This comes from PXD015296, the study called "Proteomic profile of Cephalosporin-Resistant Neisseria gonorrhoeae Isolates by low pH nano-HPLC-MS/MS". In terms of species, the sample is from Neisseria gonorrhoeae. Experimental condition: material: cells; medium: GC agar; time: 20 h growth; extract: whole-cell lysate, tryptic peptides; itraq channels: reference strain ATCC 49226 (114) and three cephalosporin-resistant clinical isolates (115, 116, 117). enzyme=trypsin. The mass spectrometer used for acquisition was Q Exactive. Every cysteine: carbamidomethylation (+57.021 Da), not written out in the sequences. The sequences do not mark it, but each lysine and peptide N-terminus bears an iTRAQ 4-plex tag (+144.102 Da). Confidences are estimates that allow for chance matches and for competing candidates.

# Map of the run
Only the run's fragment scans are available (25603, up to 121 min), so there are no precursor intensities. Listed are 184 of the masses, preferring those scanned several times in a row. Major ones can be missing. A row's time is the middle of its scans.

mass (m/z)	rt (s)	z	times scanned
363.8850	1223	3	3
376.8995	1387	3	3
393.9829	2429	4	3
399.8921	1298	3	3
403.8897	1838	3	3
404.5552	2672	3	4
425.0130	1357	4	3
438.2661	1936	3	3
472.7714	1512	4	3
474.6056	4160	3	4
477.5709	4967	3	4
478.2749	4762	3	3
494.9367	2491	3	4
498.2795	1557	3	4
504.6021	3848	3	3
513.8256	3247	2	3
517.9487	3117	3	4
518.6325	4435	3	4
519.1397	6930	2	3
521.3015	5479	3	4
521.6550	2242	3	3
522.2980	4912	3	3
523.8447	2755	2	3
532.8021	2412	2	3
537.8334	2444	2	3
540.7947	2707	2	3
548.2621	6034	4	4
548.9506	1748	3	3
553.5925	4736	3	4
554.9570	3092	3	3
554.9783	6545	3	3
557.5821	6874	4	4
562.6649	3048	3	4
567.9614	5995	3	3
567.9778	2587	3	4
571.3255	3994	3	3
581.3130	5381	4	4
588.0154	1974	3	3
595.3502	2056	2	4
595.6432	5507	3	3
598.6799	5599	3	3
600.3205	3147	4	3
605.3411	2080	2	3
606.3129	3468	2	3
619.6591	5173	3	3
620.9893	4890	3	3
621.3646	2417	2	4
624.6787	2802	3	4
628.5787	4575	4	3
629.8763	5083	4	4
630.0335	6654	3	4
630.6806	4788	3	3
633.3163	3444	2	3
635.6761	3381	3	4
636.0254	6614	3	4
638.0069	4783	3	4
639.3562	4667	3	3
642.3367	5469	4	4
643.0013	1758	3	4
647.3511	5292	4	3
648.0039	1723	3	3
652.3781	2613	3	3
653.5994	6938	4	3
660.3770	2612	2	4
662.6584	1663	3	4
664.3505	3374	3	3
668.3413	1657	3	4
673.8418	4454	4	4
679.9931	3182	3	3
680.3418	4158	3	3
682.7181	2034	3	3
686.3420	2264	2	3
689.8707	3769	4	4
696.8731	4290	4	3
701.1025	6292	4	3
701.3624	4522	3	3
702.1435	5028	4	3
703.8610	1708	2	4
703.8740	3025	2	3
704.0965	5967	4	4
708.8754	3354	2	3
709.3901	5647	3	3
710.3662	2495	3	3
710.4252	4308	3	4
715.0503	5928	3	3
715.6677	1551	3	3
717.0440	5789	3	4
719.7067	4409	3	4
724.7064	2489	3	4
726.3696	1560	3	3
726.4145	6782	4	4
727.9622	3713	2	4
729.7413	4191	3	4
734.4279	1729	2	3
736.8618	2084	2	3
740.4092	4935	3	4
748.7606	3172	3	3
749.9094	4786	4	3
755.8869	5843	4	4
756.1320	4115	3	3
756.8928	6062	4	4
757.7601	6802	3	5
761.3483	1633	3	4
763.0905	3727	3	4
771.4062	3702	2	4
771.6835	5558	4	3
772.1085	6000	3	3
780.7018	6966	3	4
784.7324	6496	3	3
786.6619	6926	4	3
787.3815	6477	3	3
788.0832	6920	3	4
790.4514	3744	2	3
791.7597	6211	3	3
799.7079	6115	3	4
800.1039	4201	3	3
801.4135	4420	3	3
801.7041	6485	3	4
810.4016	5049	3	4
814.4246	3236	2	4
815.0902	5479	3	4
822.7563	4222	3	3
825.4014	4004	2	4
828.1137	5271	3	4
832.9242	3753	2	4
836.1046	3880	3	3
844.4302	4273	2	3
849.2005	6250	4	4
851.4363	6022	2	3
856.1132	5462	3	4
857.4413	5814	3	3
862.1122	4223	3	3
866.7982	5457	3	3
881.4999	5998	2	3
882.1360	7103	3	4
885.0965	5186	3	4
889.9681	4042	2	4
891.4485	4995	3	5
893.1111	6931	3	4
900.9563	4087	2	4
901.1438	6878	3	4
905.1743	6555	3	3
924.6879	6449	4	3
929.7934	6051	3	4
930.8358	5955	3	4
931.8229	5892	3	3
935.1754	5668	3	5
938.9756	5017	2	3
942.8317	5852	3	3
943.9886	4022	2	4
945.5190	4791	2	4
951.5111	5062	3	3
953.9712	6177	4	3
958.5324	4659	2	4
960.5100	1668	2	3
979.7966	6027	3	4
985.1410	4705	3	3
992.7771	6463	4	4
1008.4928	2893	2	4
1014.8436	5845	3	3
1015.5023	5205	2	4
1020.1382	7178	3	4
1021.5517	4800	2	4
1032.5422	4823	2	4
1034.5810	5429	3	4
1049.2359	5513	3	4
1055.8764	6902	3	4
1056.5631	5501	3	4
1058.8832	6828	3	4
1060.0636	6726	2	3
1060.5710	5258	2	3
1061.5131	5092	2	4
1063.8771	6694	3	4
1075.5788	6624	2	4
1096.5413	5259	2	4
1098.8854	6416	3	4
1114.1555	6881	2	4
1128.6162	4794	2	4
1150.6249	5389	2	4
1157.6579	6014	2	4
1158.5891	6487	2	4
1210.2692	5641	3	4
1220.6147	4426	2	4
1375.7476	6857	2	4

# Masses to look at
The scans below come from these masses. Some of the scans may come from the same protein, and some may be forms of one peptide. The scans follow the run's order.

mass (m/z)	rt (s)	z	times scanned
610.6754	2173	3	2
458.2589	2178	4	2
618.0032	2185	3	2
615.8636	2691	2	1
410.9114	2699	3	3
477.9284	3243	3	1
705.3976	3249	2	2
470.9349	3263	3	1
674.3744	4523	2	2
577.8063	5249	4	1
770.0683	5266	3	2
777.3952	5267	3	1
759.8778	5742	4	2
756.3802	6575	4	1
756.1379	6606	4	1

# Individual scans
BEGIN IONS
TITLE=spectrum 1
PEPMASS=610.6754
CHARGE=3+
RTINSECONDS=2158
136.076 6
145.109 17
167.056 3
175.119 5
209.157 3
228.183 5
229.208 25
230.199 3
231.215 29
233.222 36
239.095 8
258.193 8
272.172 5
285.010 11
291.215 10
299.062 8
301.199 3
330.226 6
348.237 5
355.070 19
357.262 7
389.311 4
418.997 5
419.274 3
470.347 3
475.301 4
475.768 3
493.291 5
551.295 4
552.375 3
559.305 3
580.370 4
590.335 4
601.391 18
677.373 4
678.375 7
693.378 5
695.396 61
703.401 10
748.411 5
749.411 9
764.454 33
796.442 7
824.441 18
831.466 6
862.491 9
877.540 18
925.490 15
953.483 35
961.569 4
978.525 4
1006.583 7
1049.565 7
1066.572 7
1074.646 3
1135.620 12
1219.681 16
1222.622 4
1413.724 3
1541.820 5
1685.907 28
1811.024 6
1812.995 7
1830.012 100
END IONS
Best hit: KYDEELYGKPR
Estimated confidence: very strong, 99%
Source protein: GTPase Obg (obg, Q5F5D9)
Peak assignments: 1830.01 is p, 695.40 is b3, 953.48 is b5, 764.45 is y5, 824.44 is b4, 601.39 is y4, 877.54 is y6, 145.11 is intact tag, 925.49 is a5, 1135.62 is y8, 1066.57 is b6, 1006.58 is y7, 796.44 is a4, 678.38 is b3-17, 136.08 is imm. Y, 1541.82 is b9-17, 272.17 is y2, 175.12 is y1, 493.29 is int YGK, 389.31 is a1, 580.37 is b2, 552.38 is a2, 209.16 is b1^2+, 1413.72 is y10, 559.31 is y8-18^2+, 301.20 is y4^2+

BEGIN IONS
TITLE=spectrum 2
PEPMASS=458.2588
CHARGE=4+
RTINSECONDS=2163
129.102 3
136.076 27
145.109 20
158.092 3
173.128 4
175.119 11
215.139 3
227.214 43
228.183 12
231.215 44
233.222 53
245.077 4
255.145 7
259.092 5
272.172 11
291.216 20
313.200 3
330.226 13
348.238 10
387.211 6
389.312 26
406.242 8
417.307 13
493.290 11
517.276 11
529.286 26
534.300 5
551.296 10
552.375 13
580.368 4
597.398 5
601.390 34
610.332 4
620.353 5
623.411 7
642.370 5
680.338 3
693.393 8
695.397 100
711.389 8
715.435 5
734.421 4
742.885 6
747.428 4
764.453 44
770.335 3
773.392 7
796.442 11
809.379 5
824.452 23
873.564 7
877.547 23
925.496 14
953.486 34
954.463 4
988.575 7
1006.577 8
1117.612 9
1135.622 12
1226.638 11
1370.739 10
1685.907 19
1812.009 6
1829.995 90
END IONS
The same neutral mass as scan 1, in a different charge state and at about the same time. Shared peaks include scan 1's b3, b5, y1, y2, y4, y5, y7 and y8.
Best hit: KYDEELYGKPR
Estimated confidence: very strong, 99%
Source protein: GTPase Obg (obg, Q5F5D9)
Peak assignments: 695.40 is b3, 764.45 is y5, 953.49 is b5, 601.39 is y4, 136.08 is imm. Y, 389.31 is a1, 145.11 is intact tag, 417.31 is b1, 552.38 is a2, 330.23 is int GK, 1135.62 is y8, 272.17 is y2, 493.29 is int YGK, 175.12 is y1, 1117.61 is y8-18, 1006.58 is y7, 255.15 is y2-17, 988.58 is y7-18, 259.09 is int EE, 580.37 is b2, 245.08 is int DE, 747.43 is y5-17, 158.09 is y1-17

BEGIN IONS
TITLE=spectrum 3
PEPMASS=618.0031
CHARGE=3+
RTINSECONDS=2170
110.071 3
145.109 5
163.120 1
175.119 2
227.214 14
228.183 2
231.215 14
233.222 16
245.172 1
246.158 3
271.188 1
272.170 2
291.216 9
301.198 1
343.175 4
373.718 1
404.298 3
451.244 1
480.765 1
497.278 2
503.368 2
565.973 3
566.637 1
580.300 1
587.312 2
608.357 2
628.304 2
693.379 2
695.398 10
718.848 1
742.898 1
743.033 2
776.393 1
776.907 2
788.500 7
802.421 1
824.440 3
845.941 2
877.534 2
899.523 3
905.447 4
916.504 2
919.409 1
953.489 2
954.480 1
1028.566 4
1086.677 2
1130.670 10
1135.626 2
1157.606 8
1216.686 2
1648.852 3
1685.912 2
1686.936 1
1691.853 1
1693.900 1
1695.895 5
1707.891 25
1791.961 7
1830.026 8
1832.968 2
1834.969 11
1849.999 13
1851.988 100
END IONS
Best hit: KYDEELYGKPR, carrying a sodium ion in place of a proton (+21.982 Da) at an undetermined site
Estimated confidence: weak, 40%
Source protein: GTPase Obg (obg, Q5F5D9), if the peptide is right
Peak assignments: 1851.99 is p, 695.40 is b3, 1157.61 is y8, 145.11 is intact tag, 1028.57 is y7, 824.44 is b4, 877.53 is y6, 175.12 is y1, 628.30 is y9-17^2+, 272.17 is y2, 301.20 is y4^2+

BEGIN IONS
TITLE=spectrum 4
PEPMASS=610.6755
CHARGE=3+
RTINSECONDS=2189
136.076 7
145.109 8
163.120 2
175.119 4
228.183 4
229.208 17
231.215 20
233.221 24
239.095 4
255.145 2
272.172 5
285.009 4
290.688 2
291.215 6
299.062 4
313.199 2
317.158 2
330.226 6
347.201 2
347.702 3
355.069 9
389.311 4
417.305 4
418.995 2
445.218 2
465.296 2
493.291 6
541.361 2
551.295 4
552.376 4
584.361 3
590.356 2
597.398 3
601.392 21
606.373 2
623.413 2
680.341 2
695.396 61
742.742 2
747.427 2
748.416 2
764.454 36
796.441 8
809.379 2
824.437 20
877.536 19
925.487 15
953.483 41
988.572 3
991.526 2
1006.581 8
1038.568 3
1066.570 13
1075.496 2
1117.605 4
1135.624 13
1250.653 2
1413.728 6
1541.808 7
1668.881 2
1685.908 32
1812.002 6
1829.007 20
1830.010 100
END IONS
Same precursor as scan 1. Recurring here: scan 1's y1, y2, y4, y5, y6, y7, y8 and y10.
Best hit: KYDEELYGKPR
Estimated confidence: very strong, 99%
Source protein: GTPase Obg (obg, Q5F5D9)
Peak assignments: 1830.01 is p, 695.40 is b3, 953.48 is b5, 764.45 is y5, 601.39 is y4, 824.44 is b4, 877.54 is y6, 925.49 is a5, 1135.62 is y8, 1066.57 is b6, 145.11 is intact tag, 796.44 is a4, 1006.58 is y7, 1541.81 is b9-17, 136.08 is imm. Y, 330.23 is int GK, 493.29 is int YGK, 1413.73 is y10, 272.17 is y2, 417.31 is b1, 1117.61 is y8-18, 389.31 is a1, 175.12 is y1, 552.38 is a2, 988.57 is y7-18, 1038.57 is a6, 584.36 is y4-17, 747.43 is y5-17, 606.37 is int LYGK, 255.15 is y2-17, 1250.65 is y9, 290.69 is b2^2+

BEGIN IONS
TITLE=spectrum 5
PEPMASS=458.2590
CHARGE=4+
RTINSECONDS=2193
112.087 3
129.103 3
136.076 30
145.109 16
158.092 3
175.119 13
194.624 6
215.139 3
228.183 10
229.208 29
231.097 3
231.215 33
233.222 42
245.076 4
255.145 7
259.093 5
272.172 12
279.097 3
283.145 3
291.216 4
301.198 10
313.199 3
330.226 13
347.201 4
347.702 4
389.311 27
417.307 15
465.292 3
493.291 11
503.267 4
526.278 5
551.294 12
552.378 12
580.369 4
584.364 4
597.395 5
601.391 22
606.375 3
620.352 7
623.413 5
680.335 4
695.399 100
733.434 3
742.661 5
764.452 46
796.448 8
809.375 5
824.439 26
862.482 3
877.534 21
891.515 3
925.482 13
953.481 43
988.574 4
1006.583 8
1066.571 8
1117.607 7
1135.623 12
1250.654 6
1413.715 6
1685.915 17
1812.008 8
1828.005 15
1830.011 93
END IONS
Same precursor as scan 2. Recurring here: scan 2's b3, b5, y1, y2, y4, y5, y7 and y8.
Best hit: KYDEELYGKPR
Estimated confidence: very strong, 99%
Source protein: GTPase Obg (obg, Q5F5D9)
Peak assignments: 695.40 is b3, 1830.01 is p, 764.45 is y5, 953.48 is b5, 136.08 is imm. Y, 389.31 is a1, 824.44 is b4, 601.39 is y4, 877.53 is y6, 145.11 is intact tag, 417.31 is b1, 175.12 is y1, 925.48 is a5, 330.23 is int GK, 552.38 is a2, 272.17 is y2, 1135.62 is y8, 493.29 is int YGK, 301.20 is y4^2+, 796.45 is a4, 1066.57 is b6, 1006.58 is y7, 255.15 is y2-17, 1117.61 is y8-18, 1413.72 is y10, 1250.65 is y9, 259.09 is int EE, 580.37 is b2, 245.08 is int DE, 988.57 is y7-18, 584.36 is y4-17, 112.09 is imm. R-17, 279.10 is int YD, 158.09 is y1-17, 606.38 is int LYGK, 231.10 is int EE-28

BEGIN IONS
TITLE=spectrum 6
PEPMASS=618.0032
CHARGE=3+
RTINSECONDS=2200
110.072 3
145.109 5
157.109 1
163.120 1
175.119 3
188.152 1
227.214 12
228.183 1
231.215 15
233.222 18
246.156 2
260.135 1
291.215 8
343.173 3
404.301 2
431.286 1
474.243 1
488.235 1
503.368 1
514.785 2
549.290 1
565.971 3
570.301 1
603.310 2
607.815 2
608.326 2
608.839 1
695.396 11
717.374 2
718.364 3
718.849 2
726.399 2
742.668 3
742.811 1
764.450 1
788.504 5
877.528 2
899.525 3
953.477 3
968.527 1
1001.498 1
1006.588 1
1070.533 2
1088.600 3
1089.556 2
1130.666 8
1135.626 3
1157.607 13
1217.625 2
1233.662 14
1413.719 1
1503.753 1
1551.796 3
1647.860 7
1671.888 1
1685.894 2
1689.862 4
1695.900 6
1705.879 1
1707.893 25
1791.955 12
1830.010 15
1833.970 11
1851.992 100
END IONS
Best hit: KYDEELYGKPR with a sodium ion in place of a proton (+21.982 Da); the site is not settled
Estimated confidence: weak, 40%
Source protein: GTPase Obg (obg, Q5F5D9), if the peptide is right
Peak assignments: 1851.99 is p, 1157.61 is y8, 695.40 is b3, 145.11 is intact tag, 175.12 is y1, 514.79 is y7^2+, 1070.53 is b6-18, 877.53 is y6, 764.45 is y5, 570.30 is y8-18^2+, 488.24 is b5^2+, 157.11 is y1-18

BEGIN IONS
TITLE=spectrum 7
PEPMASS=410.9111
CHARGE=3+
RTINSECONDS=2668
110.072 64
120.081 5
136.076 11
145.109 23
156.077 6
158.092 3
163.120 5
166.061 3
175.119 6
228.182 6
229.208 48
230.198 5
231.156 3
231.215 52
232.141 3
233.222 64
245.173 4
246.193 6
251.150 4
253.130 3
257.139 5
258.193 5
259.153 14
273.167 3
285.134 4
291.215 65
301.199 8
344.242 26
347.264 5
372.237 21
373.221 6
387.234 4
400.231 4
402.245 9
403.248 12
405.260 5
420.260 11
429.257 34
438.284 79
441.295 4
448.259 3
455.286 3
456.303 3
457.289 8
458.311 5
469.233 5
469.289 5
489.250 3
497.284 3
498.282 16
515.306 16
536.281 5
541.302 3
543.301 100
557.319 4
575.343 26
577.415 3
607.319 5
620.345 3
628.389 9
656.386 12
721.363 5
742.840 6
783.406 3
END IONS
Best hit: GGLGNIHFK
Estimated confidence: very strong, 99%
Source protein: GTPase Obg (obg, Q5F5D9)
Peak assignments: 543.30 is b5, 438.28 is y2, 291.22 is y1, 110.07 is imm. H, 429.26 is b4, 575.34 is y3, 344.24 is a3, 145.11 is intact tag, 372.24 is b3, 515.31 is y8^2+, 259.15 is b2, 656.39 is b6, 628.39 is a6, 257.14 is int HF-28, 120.08 is imm. F, 251.15 is int IH, 285.13 is int HF, 231.16 is a2

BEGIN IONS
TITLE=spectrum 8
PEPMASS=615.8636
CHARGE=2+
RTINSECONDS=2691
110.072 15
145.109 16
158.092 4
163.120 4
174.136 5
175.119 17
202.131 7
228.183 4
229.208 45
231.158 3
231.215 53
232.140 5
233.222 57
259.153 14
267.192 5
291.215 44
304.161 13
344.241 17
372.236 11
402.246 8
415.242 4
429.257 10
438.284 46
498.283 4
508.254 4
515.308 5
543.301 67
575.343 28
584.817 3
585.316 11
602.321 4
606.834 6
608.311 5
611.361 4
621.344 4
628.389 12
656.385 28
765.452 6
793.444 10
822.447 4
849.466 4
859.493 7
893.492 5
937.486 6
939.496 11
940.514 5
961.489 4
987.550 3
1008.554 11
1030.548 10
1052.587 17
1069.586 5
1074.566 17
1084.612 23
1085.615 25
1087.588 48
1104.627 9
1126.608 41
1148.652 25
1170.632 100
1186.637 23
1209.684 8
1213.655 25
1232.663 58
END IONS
Same neutral mass as scan 7, in a different charge state and at about the same time. Shared peaks include scan 7's b2, b3, b4, b5, b6, y1, y2 and y3.
Best hit: GGLGNIHFK
Estimated confidence: very strong, 99%
Source protein: GTPase Obg (obg, Q5F5D9)
Peak assignments: 543.30 is b5, 438.28 is y2, 291.22 is y1, 575.34 is y3, 656.39 is b6, 344.24 is a3, 145.11 is intact tag, 110.07 is imm. H, 259.15 is b2, 628.39 is a6, 372.24 is b3, 793.44 is b7, 429.26 is b4, 859.49 is y6, 202.13 is b1, 765.45 is a7, 515.31 is a5, 940.51 is b8, 174.14 is a1, 231.16 is a2

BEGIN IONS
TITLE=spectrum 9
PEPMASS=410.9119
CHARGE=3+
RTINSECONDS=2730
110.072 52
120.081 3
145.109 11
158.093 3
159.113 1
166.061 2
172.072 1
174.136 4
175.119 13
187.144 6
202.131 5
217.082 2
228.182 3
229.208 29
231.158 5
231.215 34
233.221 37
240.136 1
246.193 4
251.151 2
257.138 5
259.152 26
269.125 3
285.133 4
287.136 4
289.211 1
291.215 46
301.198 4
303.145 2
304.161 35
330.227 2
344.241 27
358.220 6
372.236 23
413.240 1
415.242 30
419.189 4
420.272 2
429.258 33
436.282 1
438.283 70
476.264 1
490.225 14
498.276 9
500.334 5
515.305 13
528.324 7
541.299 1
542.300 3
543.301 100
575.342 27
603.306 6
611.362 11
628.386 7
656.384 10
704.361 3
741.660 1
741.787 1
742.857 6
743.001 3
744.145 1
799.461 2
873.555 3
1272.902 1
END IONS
Same neutral mass as scan 8, in a different charge state. Shared peaks include scan 8's b2, b3, b4, b5, b6, y1, y2 and y3.
Best hit: GGLGNIHFK
Estimated confidence: very strong, 99%
Source protein: GTPase Obg (obg, Q5F5D9)
Peak assignments: 543.30 is b5, 438.28 is y2, 110.07 is imm. H, 291.22 is y1, 429.26 is b4, 575.34 is y3, 344.24 is a3, 259.15 is b2, 372.24 is b3, 515.31 is y8^2+, 145.11 is intact tag, 656.38 is b6, 628.39 is a6, 231.16 is a2, 202.13 is b1, 257.14 is int HF-28, 285.13 is int HF, 174.14 is a1, 120.08 is imm. F, 420.27 is y2-18, 251.15 is int IH, 172.07 is int GN

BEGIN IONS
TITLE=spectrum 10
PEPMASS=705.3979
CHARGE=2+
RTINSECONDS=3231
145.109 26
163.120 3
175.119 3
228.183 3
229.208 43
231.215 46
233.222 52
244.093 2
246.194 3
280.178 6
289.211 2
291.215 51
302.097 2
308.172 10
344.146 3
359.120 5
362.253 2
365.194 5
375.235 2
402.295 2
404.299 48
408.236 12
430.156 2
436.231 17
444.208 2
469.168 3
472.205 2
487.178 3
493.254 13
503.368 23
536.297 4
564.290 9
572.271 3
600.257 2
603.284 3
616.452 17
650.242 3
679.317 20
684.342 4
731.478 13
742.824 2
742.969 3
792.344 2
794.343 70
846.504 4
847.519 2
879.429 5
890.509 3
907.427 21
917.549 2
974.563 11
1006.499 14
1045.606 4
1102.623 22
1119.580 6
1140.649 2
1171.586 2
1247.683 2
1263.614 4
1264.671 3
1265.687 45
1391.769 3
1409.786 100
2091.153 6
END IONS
Best hit: YGAGADDIVLK
Estimated confidence: very strong, 99%
Source protein: GTPase Obg (obg, Q5F5D9)
Peak assignments: 1409.79 is p, 794.34 is b7, 291.22 is y1, 404.30 is y2, 145.11 is intact tag, 503.37 is y3, 1102.62 is y10, 907.43 is b8, 679.32 is b6, 616.45 is y4, 436.23 is b3, 1006.50 is b9, 493.25 is b4, 731.48 is y5, 408.24 is a3, 974.56 is y8, 308.17 is b1, 564.29 is b5, 280.18 is a1, 1119.58 is b10, 365.19 is b2, 359.12 is int GADD, 879.43 is a8, 846.50 is y6, 536.30 is a5, 1045.61 is y9, 344.15 is int DDI, 917.55 is y7, 302.10 is int ADD, 244.09 is int GAD

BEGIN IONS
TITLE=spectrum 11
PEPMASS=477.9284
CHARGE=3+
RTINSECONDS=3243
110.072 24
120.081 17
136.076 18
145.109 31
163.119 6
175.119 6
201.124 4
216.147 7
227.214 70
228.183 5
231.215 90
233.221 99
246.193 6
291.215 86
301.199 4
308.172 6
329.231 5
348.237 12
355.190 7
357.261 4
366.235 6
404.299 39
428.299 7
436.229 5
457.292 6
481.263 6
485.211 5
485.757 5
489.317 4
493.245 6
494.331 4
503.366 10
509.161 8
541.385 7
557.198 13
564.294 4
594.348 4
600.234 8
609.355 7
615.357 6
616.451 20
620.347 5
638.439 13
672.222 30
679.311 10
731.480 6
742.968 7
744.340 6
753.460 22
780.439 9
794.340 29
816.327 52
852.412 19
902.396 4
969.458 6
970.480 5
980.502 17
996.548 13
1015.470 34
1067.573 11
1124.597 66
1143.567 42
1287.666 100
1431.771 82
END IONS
Relative to scan 10, the neutral mass is about 21.98 Da heavier. Shared peaks include scan 10's b3, b4, b5, b6, y1, y2, y3 and y4. Moved by the same mass: that scan's b7 to 816.33, y5 to 753.46, y8 to 996.55, y9 to 1067.57, y10 to 1124.60.
Best hit: YGAGADDIVLK plus a sodium ion in place of a proton (+21.982 Da), site not determined
Estimated confidence: strong, 90%
Source protein: GTPase Obg (obg, Q5F5D9)
Peak assignments: 291.22 is y1, 1431.77 is p, 1124.60 is y10, 816.33 is b7, 404.30 is y2, 145.11 is intact tag, 753.46 is y5, 616.45 is y4, 136.08 is imm. Y, 996.55 is y8, 1067.57 is y9, 679.31 is b6, 503.37 is y3, 308.17 is b1, 493.25 is b4, 436.23 is b3, 564.29 is b5

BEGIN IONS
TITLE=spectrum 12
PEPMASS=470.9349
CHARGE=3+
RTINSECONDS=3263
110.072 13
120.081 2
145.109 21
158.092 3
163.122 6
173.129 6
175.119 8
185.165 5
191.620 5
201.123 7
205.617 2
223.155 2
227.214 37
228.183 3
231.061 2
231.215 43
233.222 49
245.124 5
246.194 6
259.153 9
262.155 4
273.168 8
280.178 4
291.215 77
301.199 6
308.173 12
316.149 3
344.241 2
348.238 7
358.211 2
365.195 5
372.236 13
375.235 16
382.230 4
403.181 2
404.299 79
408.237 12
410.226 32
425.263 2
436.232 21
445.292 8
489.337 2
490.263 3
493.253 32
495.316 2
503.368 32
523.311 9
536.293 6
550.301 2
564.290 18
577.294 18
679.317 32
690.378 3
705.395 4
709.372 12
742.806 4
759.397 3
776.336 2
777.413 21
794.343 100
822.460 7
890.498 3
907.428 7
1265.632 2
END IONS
Best hit: YGAGADDIVLK with an M+1 precursor
Estimated confidence: very strong, 99%
Source protein: GTPase Obg (obg, Q5F5D9)
Peak assignments: 794.34 is b7, 404.30 is y2, 291.22 is y1, 679.32 is b6, 503.37 is y3, 493.25 is b4, 436.23 is b3, 145.11 is intact tag, 564.29 is b5, 408.24 is a3, 308.17 is b1, 907.43 is b8, 536.29 is a5, 365.20 is b2, 705.40 is p^2+, 280.18 is a1, 776.34 is b7-18, 231.06 is int DD

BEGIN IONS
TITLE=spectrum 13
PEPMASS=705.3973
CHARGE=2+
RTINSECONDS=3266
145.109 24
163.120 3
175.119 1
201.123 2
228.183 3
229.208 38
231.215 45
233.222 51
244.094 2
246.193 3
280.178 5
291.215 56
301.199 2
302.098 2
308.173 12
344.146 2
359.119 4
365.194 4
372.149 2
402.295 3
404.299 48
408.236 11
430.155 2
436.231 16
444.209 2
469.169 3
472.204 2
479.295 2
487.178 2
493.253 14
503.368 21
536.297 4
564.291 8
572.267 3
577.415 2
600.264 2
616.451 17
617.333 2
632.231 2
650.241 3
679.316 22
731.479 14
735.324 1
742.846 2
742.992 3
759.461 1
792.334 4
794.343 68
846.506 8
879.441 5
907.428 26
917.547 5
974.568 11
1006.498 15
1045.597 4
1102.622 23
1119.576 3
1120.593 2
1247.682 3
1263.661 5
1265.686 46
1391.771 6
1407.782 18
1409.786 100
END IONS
The same precursor as scan 10. The peaks in common include scan 10's y3, y4, y5, y6, y7, y8, y9 and y10.
Best hit: YGAGADDIVLK
Estimated confidence: very strong, 99%
Source protein: GTPase Obg (obg, Q5F5D9)
Peak assignments: 1409.79 is p, 794.34 is b7, 291.22 is y1, 404.30 is y2, 907.43 is b8, 145.11 is intact tag, 1102.62 is y10, 679.32 is b6, 503.37 is y3, 616.45 is y4, 436.23 is b3, 1006.50 is b9, 493.25 is b4, 731.48 is y5, 308.17 is b1, 974.57 is y8, 408.24 is a3, 564.29 is b5, 846.51 is y6, 280.18 is a1, 917.55 is y7, 1045.60 is y9, 359.12 is int GADD, 365.19 is b2, 536.30 is a5, 1119.58 is b10, 244.09 is int GAD, 344.15 is int DDI, 302.10 is int ADD

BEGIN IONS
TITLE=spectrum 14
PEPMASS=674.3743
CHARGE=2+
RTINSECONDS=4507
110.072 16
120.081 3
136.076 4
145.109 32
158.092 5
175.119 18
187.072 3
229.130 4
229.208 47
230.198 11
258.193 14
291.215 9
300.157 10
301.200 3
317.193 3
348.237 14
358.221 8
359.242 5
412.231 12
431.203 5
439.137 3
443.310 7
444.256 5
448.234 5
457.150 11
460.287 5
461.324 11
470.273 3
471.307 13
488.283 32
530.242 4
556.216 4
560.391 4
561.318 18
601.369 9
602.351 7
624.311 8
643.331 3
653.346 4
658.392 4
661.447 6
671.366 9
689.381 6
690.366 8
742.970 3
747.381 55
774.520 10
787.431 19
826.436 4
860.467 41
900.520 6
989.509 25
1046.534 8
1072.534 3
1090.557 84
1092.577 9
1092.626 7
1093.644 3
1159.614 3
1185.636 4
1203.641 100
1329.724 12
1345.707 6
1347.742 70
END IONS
Best hit: LTEIGEIMAAR
Estimated confidence: very strong, 99%
Source protein: Hemerythrin HHE cation binding domain protein (ESCNG_40045, A0A1D3I2S5)
Peak assignments: 1090.56 is y10, 1347.74 is p, 747.38 is y7, 860.47 is y8, 488.28 is b3, 145.11 is intact tag, 989.51 is y9, 787.43 is b6, 561.32 is y5, 175.12 is y1, 258.19 is b1, 230.20 is a1, 300.16 is int EIG, 601.37 is b4, 690.37 is y6, 900.52 is b7, 158.09 is y1-17, 460.29 is a3, 359.24 is b2, 431.20 is y4-17, 448.23 is y4, 658.39 is b5, 229.13 is y2-17, 470.27 is b3-18, 187.07 is int GE, 317.19 is y3
Likely also present: GVGLMSHVFDDYAPVKPDM(ox)PGR/4 at m/z 673.84, with 301.20 is b2, 358.22 is b3, 471.31 is b4, 689.38 is b6, 826.44 is b7

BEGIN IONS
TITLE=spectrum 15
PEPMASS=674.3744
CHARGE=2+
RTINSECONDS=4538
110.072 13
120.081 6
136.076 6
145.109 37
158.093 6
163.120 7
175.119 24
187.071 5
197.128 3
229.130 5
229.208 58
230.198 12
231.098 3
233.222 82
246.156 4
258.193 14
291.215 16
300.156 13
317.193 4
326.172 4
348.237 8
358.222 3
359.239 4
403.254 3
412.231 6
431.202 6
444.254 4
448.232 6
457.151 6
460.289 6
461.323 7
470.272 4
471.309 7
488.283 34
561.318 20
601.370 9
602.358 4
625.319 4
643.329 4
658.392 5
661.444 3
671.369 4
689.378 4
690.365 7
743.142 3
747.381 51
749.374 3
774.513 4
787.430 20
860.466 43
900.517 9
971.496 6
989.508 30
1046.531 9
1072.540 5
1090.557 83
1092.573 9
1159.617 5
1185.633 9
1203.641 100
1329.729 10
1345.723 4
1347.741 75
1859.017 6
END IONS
The same precursor as scan 14. The peaks in common include scan 14's y3, y4, y5, y6, y7, y8, y9 and y10.
Best hit: LTEIGEIMAAR
Estimated confidence: very strong, 99%
Source protein: Hemerythrin HHE cation binding domain protein (ESCNG_40045, A0A1D3I2S5)
Peak assignments: 1090.56 is y10, 1347.74 is p, 747.38 is y7, 860.47 is y8, 145.11 is intact tag, 488.28 is b3, 989.51 is y9, 175.12 is y1, 787.43 is b6, 561.32 is y5, 258.19 is b1, 300.16 is int EIG, 230.20 is a1, 601.37 is b4, 900.52 is b7, 690.37 is y6, 460.29 is a3, 431.20 is y4-17, 448.23 is y4, 158.09 is y1-17, 971.50 is y9-18, 229.13 is y2-17, 658.39 is b5, 187.07 is int GE, 1072.54 is y10-18, 470.27 is b3-18, 359.24 is b2, 246.16 is y2, 317.19 is y3, 231.10 is int TE

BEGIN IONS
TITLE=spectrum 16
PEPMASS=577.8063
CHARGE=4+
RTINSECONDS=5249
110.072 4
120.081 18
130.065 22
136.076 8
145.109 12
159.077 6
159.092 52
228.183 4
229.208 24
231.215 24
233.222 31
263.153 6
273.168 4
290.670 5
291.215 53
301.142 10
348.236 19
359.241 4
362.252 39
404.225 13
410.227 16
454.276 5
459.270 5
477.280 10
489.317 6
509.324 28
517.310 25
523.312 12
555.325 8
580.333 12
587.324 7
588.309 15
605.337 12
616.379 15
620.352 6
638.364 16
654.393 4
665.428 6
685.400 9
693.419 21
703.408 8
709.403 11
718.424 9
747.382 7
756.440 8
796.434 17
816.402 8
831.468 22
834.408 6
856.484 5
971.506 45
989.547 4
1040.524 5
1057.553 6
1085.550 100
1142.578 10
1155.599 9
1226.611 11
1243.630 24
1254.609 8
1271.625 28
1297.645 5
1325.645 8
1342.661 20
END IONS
Best hit: QHIGLYDNWAAVSAEFAK
Estimated confidence: very strong, 99%
Source protein: Hemerythrin HHE cation binding domain protein (ESCNG_40045, A0A1D3I2S5)
Peak assignments: 1085.55 is b8, 291.22 is y1, 159.09 is imm. W, 971.51 is b7, 362.25 is y2, 1271.63 is b9, 509.32 is y3, 1243.63 is a9, 693.42 is b5, 1342.66 is b10, 120.08 is imm. F, 796.43 is y6, 410.23 is b2, 638.36 is y4, 580.33 is b4, 145.11 is intact tag, 523.31 is b3, 709.40 is y5, 1254.61 is b9-17, 136.08 is imm. Y, 1325.65 is b10-17, 620.35 is y4-18, 159.08 is int SA, 1057.55 is a8, 856.48 is b6, 290.67 is b4^2+, 273.17 is b1, 110.07 is imm. H

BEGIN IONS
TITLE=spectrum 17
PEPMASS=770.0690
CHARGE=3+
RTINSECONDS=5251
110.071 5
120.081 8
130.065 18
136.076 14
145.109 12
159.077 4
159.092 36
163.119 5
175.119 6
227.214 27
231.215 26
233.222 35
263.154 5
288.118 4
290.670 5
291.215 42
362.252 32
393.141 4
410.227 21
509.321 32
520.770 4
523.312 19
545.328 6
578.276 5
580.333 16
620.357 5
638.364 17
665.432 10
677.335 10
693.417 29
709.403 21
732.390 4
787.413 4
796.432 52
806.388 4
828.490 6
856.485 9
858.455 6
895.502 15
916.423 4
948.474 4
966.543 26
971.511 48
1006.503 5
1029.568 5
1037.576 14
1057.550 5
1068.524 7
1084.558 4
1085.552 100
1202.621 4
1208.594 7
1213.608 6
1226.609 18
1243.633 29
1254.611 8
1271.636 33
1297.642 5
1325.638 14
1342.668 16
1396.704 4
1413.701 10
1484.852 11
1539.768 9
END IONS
The same neutral mass as scan 16, at another charge and at about the same time. The peaks in common include scan 16's b9, b10, y1, y2, y3, y4, y5 and y6.
Best hit: QHIGLYDNWAAVSAEFAK
Estimated confidence: very strong, 99%
Source protein: Hemerythrin HHE cation binding domain protein (ESCNG_40045, A0A1D3I2S5)
Peak assignments: 1085.55 is b8, 796.43 is y6, 971.51 is b7, 291.22 is y1, 159.09 is imm. W, 1271.64 is b9, 509.32 is y3, 362.25 is y2, 693.42 is b5, 1243.63 is a9, 966.54 is y8, 709.40 is y5, 410.23 is b2, 523.31 is b3, 638.36 is y4, 580.33 is b4, 1342.67 is b10, 895.50 is y7, 1325.64 is b10-17, 1037.58 is y9, 136.08 is imm. Y, 145.11 is intact tag, 1413.70 is b11, 856.49 is b6, 1254.61 is b9-17, 120.08 is imm. F, 1068.52 is b8-17, 828.49 is a6, 110.07 is imm. H, 620.36 is y4-18, 290.67 is b4^2+, 1057.55 is a8, 159.08 is int SA, 288.12 is int SAE, 393.14 is int YDN

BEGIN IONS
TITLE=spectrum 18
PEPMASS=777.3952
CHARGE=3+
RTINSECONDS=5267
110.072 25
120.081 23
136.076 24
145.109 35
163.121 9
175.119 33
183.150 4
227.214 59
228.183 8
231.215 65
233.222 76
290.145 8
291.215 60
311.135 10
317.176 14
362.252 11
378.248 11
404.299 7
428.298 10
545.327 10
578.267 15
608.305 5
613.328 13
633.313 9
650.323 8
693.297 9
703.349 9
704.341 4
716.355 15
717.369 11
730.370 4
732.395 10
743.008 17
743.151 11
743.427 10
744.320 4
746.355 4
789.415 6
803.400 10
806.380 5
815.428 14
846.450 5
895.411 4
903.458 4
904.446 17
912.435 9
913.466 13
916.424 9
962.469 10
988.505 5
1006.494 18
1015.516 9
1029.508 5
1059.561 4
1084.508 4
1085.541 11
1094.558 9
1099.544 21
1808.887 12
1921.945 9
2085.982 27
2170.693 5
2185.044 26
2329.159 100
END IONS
Best hit: QHIGLYDNWAAVSAEFAK + a sodium ion in place of a proton (+21.982 Da) (site open)
Estimated confidence: very weak, 35%
Source protein: Hemerythrin HHE cation binding domain protein (ESCNG_40045, A0A1D3I2S5), if the peptide is right
Peak assignments: 291.22 is y1, 145.11 is intact tag, 110.07 is imm. H, 136.08 is imm. Y, 120.08 is imm. F, 904.45 is y15^2+, 1085.54 is b8, 362.25 is y2, 988.51 is y8, 1029.51 is y17^2+, 1059.56 is y9

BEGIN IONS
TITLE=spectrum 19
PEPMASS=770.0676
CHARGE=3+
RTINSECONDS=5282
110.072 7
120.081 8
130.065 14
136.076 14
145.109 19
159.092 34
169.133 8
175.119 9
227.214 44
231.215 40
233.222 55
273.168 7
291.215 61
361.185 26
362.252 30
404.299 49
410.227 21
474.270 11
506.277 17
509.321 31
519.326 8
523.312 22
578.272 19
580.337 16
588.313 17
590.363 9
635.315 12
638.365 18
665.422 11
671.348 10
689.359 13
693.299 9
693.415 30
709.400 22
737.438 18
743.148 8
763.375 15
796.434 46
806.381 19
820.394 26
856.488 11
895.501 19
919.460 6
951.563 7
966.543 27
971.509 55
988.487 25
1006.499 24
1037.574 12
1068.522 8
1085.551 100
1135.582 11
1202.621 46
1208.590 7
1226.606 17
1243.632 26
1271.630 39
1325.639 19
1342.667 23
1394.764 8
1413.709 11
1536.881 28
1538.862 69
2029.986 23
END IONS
The same precursor as scan 17. Shared peaks include scan 17's y2, y3, y4, y5, y6, y7, y8 and y9.
Best hit: QHIGLYDNWAAVSAEFAK
Estimated confidence: very strong, 99%
Source protein: Hemerythrin HHE cation binding domain protein (ESCNG_40045, A0A1D3I2S5)
Peak assignments: 1085.55 is b8, 291.22 is y1, 971.51 is b7, 796.43 is y6, 1271.63 is b9, 159.09 is imm. W, 509.32 is y3, 362.25 is y2, 693.42 is b5, 966.54 is y8, 1243.63 is a9, 1342.67 is b10, 709.40 is y5, 523.31 is b3, 410.23 is b2, 895.50 is y7, 145.11 is intact tag, 1325.64 is b10-17, 638.37 is y4, 580.34 is b4, 136.08 is imm. Y, 1037.57 is y9, 665.42 is a5, 1413.71 is b11, 856.49 is b6, 120.08 is imm. F, 1068.52 is b8-17, 273.17 is b1, 110.07 is imm. H

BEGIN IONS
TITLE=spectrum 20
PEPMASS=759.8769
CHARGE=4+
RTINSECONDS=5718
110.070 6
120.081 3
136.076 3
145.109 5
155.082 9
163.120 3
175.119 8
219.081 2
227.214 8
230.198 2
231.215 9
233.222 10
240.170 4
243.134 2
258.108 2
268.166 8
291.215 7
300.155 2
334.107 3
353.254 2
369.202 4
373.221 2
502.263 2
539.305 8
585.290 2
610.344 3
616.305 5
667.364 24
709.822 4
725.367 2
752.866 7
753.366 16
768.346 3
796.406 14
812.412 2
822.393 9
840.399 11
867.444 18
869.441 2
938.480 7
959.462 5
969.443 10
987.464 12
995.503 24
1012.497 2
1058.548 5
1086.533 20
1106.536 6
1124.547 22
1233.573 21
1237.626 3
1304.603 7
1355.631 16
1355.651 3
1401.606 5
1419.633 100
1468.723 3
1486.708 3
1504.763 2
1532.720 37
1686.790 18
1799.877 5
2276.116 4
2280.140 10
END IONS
Best hit: IDENHSFVM(ox)ADIPGLIEGAAEGAGLGHR
Estimated confidence: very strong, 99%
Source protein: GTPase Obg (obg, Q5F5D9)
Peak assignments: 1419.63 is b11, 1532.72 is b12, 995.50 is y11, 667.36 is y7, 1124.55 is y12, 1233.57 is b9, 1086.53 is b8, 1686.79 is b14, 867.44 is y9, 753.37 is b5, 1355.63 is b11-64, 796.41 is y8, 987.46 is b7, 840.40 is b6, 155.08 is int PG, 822.39 is b6-18, 268.17 is int IPG, 175.12 is y1, 539.31 is y5, 1304.60 is b10, 938.48 is y10, 110.07 is imm. H, 1106.54 is y12-18, 616.31 is b4, 145.11 is intact tag, 1799.88 is b15, 369.20 is y3, 610.34 is y6, 1468.72 is b12-64, 1237.63 is y13, 120.08 is imm. F, 334.11 is int M(ox)AD, 373.22 is b2, 243.13 is int IE, 725.37 is a5, 300.16 is int ADI, 219.08 is int M(ox)A, 258.11 is int EGA, 230.20 is a1, 502.26 is b3, 1012.50 is b17-18^2+

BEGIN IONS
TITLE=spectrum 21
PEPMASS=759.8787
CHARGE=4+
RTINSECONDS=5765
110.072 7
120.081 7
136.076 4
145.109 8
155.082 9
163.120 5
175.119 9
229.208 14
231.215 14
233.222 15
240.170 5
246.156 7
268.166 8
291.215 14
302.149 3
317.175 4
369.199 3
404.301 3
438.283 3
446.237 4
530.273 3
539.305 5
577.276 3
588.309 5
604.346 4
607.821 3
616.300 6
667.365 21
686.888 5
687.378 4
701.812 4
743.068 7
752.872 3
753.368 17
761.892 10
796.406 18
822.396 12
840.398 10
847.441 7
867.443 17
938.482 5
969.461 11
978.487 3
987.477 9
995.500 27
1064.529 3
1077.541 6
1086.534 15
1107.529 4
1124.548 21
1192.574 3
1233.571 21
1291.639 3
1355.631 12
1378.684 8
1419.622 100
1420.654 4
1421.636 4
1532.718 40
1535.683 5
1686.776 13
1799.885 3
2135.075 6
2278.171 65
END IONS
Same precursor as scan 20. The peaks in common include scan 20's y3, y5, y7, y8, y9, y10, y11 and y12.
Best hit: IDENHSFVM(ox)ADIPGLIEGAAEGAGLGHR
Estimated confidence: very strong, 99%
Source protein: GTPase Obg (obg, Q5F5D9)
Peak assignments: 1419.62 is b11, 1532.72 is b12, 995.50 is y11, 667.37 is y7, 1233.57 is b9, 1124.55 is y12, 796.41 is y8, 867.44 is y9, 753.37 is b5, 1086.53 is b8, 1355.63 is b11-64, 969.46 is b7-18, 840.40 is b6, 175.12 is y1, 155.08 is int PG, 145.11 is intact tag, 268.17 is int IPG, 110.07 is imm. H, 120.08 is imm. F, 616.30 is b4, 938.48 is y10, 539.31 is y5, 588.31 is a4, 1107.53 is y12-17, 701.81 is b11-17^2+, 1799.89 is b15, 369.20 is y3

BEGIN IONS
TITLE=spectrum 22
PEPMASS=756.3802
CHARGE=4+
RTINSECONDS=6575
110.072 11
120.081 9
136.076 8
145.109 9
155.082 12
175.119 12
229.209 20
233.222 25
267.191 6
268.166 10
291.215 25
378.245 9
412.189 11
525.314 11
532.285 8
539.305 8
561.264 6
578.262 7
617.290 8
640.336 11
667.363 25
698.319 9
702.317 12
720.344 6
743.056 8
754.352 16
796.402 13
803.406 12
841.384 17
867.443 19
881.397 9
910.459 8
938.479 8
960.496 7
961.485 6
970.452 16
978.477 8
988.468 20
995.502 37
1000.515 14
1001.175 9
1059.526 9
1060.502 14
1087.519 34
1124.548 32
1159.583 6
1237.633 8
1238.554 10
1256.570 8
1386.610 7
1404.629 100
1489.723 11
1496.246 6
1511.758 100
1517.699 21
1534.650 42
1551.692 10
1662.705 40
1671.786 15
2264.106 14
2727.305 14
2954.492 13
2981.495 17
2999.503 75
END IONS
Best hit: IDEN(deam)HSFVMADIPGLIEGAAEGAGLGHR with an M+1 precursor
Estimated confidence: strong, 90%
Source protein: GTPase Obg (obg, Q5F5D9)
Peak assignments: 1404.63 is b11, 995.50 is y11, 1087.52 is b8, 1124.55 is y12, 667.36 is y7, 1517.70 is b12, 867.44 is y9, 841.38 is b6, 970.45 is b7-18, 754.35 is b5, 1671.79 is b14, 796.40 is y8, 175.12 is y1, 155.08 is int PG, 110.07 is imm. H, 412.19 is b6-18^2+, 268.17 is int IPG, 145.11 is intact tag, 120.08 is imm. F, 1059.53 is a8, 539.31 is y5, 1237.63 is y13, 938.48 is y10, 978.48 is y11-17, 617.29 is b4, 1386.61 is b11-18

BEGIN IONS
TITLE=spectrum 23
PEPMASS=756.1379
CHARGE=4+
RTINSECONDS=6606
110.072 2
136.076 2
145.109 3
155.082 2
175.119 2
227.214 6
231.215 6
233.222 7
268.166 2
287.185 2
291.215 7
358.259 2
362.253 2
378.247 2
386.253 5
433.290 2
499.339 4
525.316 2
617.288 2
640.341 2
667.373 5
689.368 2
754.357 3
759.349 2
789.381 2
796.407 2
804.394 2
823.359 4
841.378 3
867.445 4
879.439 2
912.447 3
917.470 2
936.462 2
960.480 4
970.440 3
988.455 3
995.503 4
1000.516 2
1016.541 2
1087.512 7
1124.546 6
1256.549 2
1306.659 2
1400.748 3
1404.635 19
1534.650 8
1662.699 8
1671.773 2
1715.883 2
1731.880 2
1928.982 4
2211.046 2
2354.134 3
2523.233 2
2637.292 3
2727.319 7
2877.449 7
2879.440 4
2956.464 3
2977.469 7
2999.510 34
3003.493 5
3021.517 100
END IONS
Relative to scan 20, the neutral mass is about 14.96 Da lighter. Shared peaks include that scan's y1, y7, y8, y9, y11 and y12.
Best hit: IDEN(deam)HSFVMADIPGLIEGAAEGAGLGHR
Estimated confidence: strong, 90%
Source protein: GTPase Obg (obg, Q5F5D9)
Peak assignments: 1404.64 is b11, 1087.51 is b8, 1124.55 is y12, 667.37 is y7, 995.50 is y11, 823.36 is b6-18, 867.45 is y9, 754.36 is b5, 988.46 is b7, 145.11 is intact tag, 970.44 is b7-18, 841.38 is b6, 2523.23 is b24-17, 617.29 is b4, 1715.88 is y18-17, 110.07 is imm. H, 175.12 is y1, 796.41 is y8, 268.17 is int IPG, 759.35 is b12^2+, 1671.77 is b14

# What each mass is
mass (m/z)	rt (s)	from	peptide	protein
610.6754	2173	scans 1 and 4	KYDEELYGKPR	obg
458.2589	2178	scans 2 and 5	KYDEELYGKPR	obg
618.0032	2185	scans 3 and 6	KYDEELYGKPR and a sodium ion in place of a proton (+21.982 Da), position not fixed by the fragments (only a guess)	obg, if the peptide is right
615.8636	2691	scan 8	GGLGNIHFK	obg
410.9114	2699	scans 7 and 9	GGLGNIHFK	obg
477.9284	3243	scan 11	YGAGADDIVLK and a sodium ion in place of a proton (+21.982 Da), position not fixed by the fragments	obg
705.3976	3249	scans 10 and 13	YGAGADDIVLK	obg
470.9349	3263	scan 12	YGAGADDIVLK with an M+1 precursor	obg
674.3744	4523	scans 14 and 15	LTEIGEIMAAR	Hemerythrin HHE cation binding domain protein (A0A1D3I2S5)
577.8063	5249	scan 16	QHIGLYDNWAAVSAEFAK	Hemerythrin HHE cation binding domain protein (A0A1D3I2S5)
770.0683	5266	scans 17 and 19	QHIGLYDNWAAVSAEFAK	Hemerythrin HHE cation binding domain protein (A0A1D3I2S5)
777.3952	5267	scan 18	QHIGLYDNWAAVSAEFAK plus a sodium ion in place of a proton (+21.982 Da), site not determined (only a guess)	Hemerythrin HHE cation binding domain protein (A0A1D3I2S5), if the peptide is right
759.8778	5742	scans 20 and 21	IDENHSFVM(ox)ADIPGLIEGAAEGAGLGHR	obg
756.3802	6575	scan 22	IDEN(deam)HSFVMADIPGLIEGAAEGAGLGHR with an M+1 precursor	obg
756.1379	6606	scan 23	IDEN(deam)HSFVMADIPGLIEGAAEGAGLGHR	obg

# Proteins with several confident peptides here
- Scans 1, 2, 4, 5, 7, 8, 9, 10, 11, 12, 13, 20, 21, 22 and 23: 4 peptides of GTPase Obg (obg, Q5F5D9). These scans cover residues 79-89, 123-131, 203-230 and 269-279 of its 384 residues. Scans 3 and 6 may belong here too.
- Scans 14, 15, 16, 17 and 19: 2 peptides of Hemerythrin HHE cation binding domain protein (ESCNG_40045, A0A1D3I2S5). These scans cover residues 95-112 and 156-166 of its 169 residues. Scan 18 may belong here too.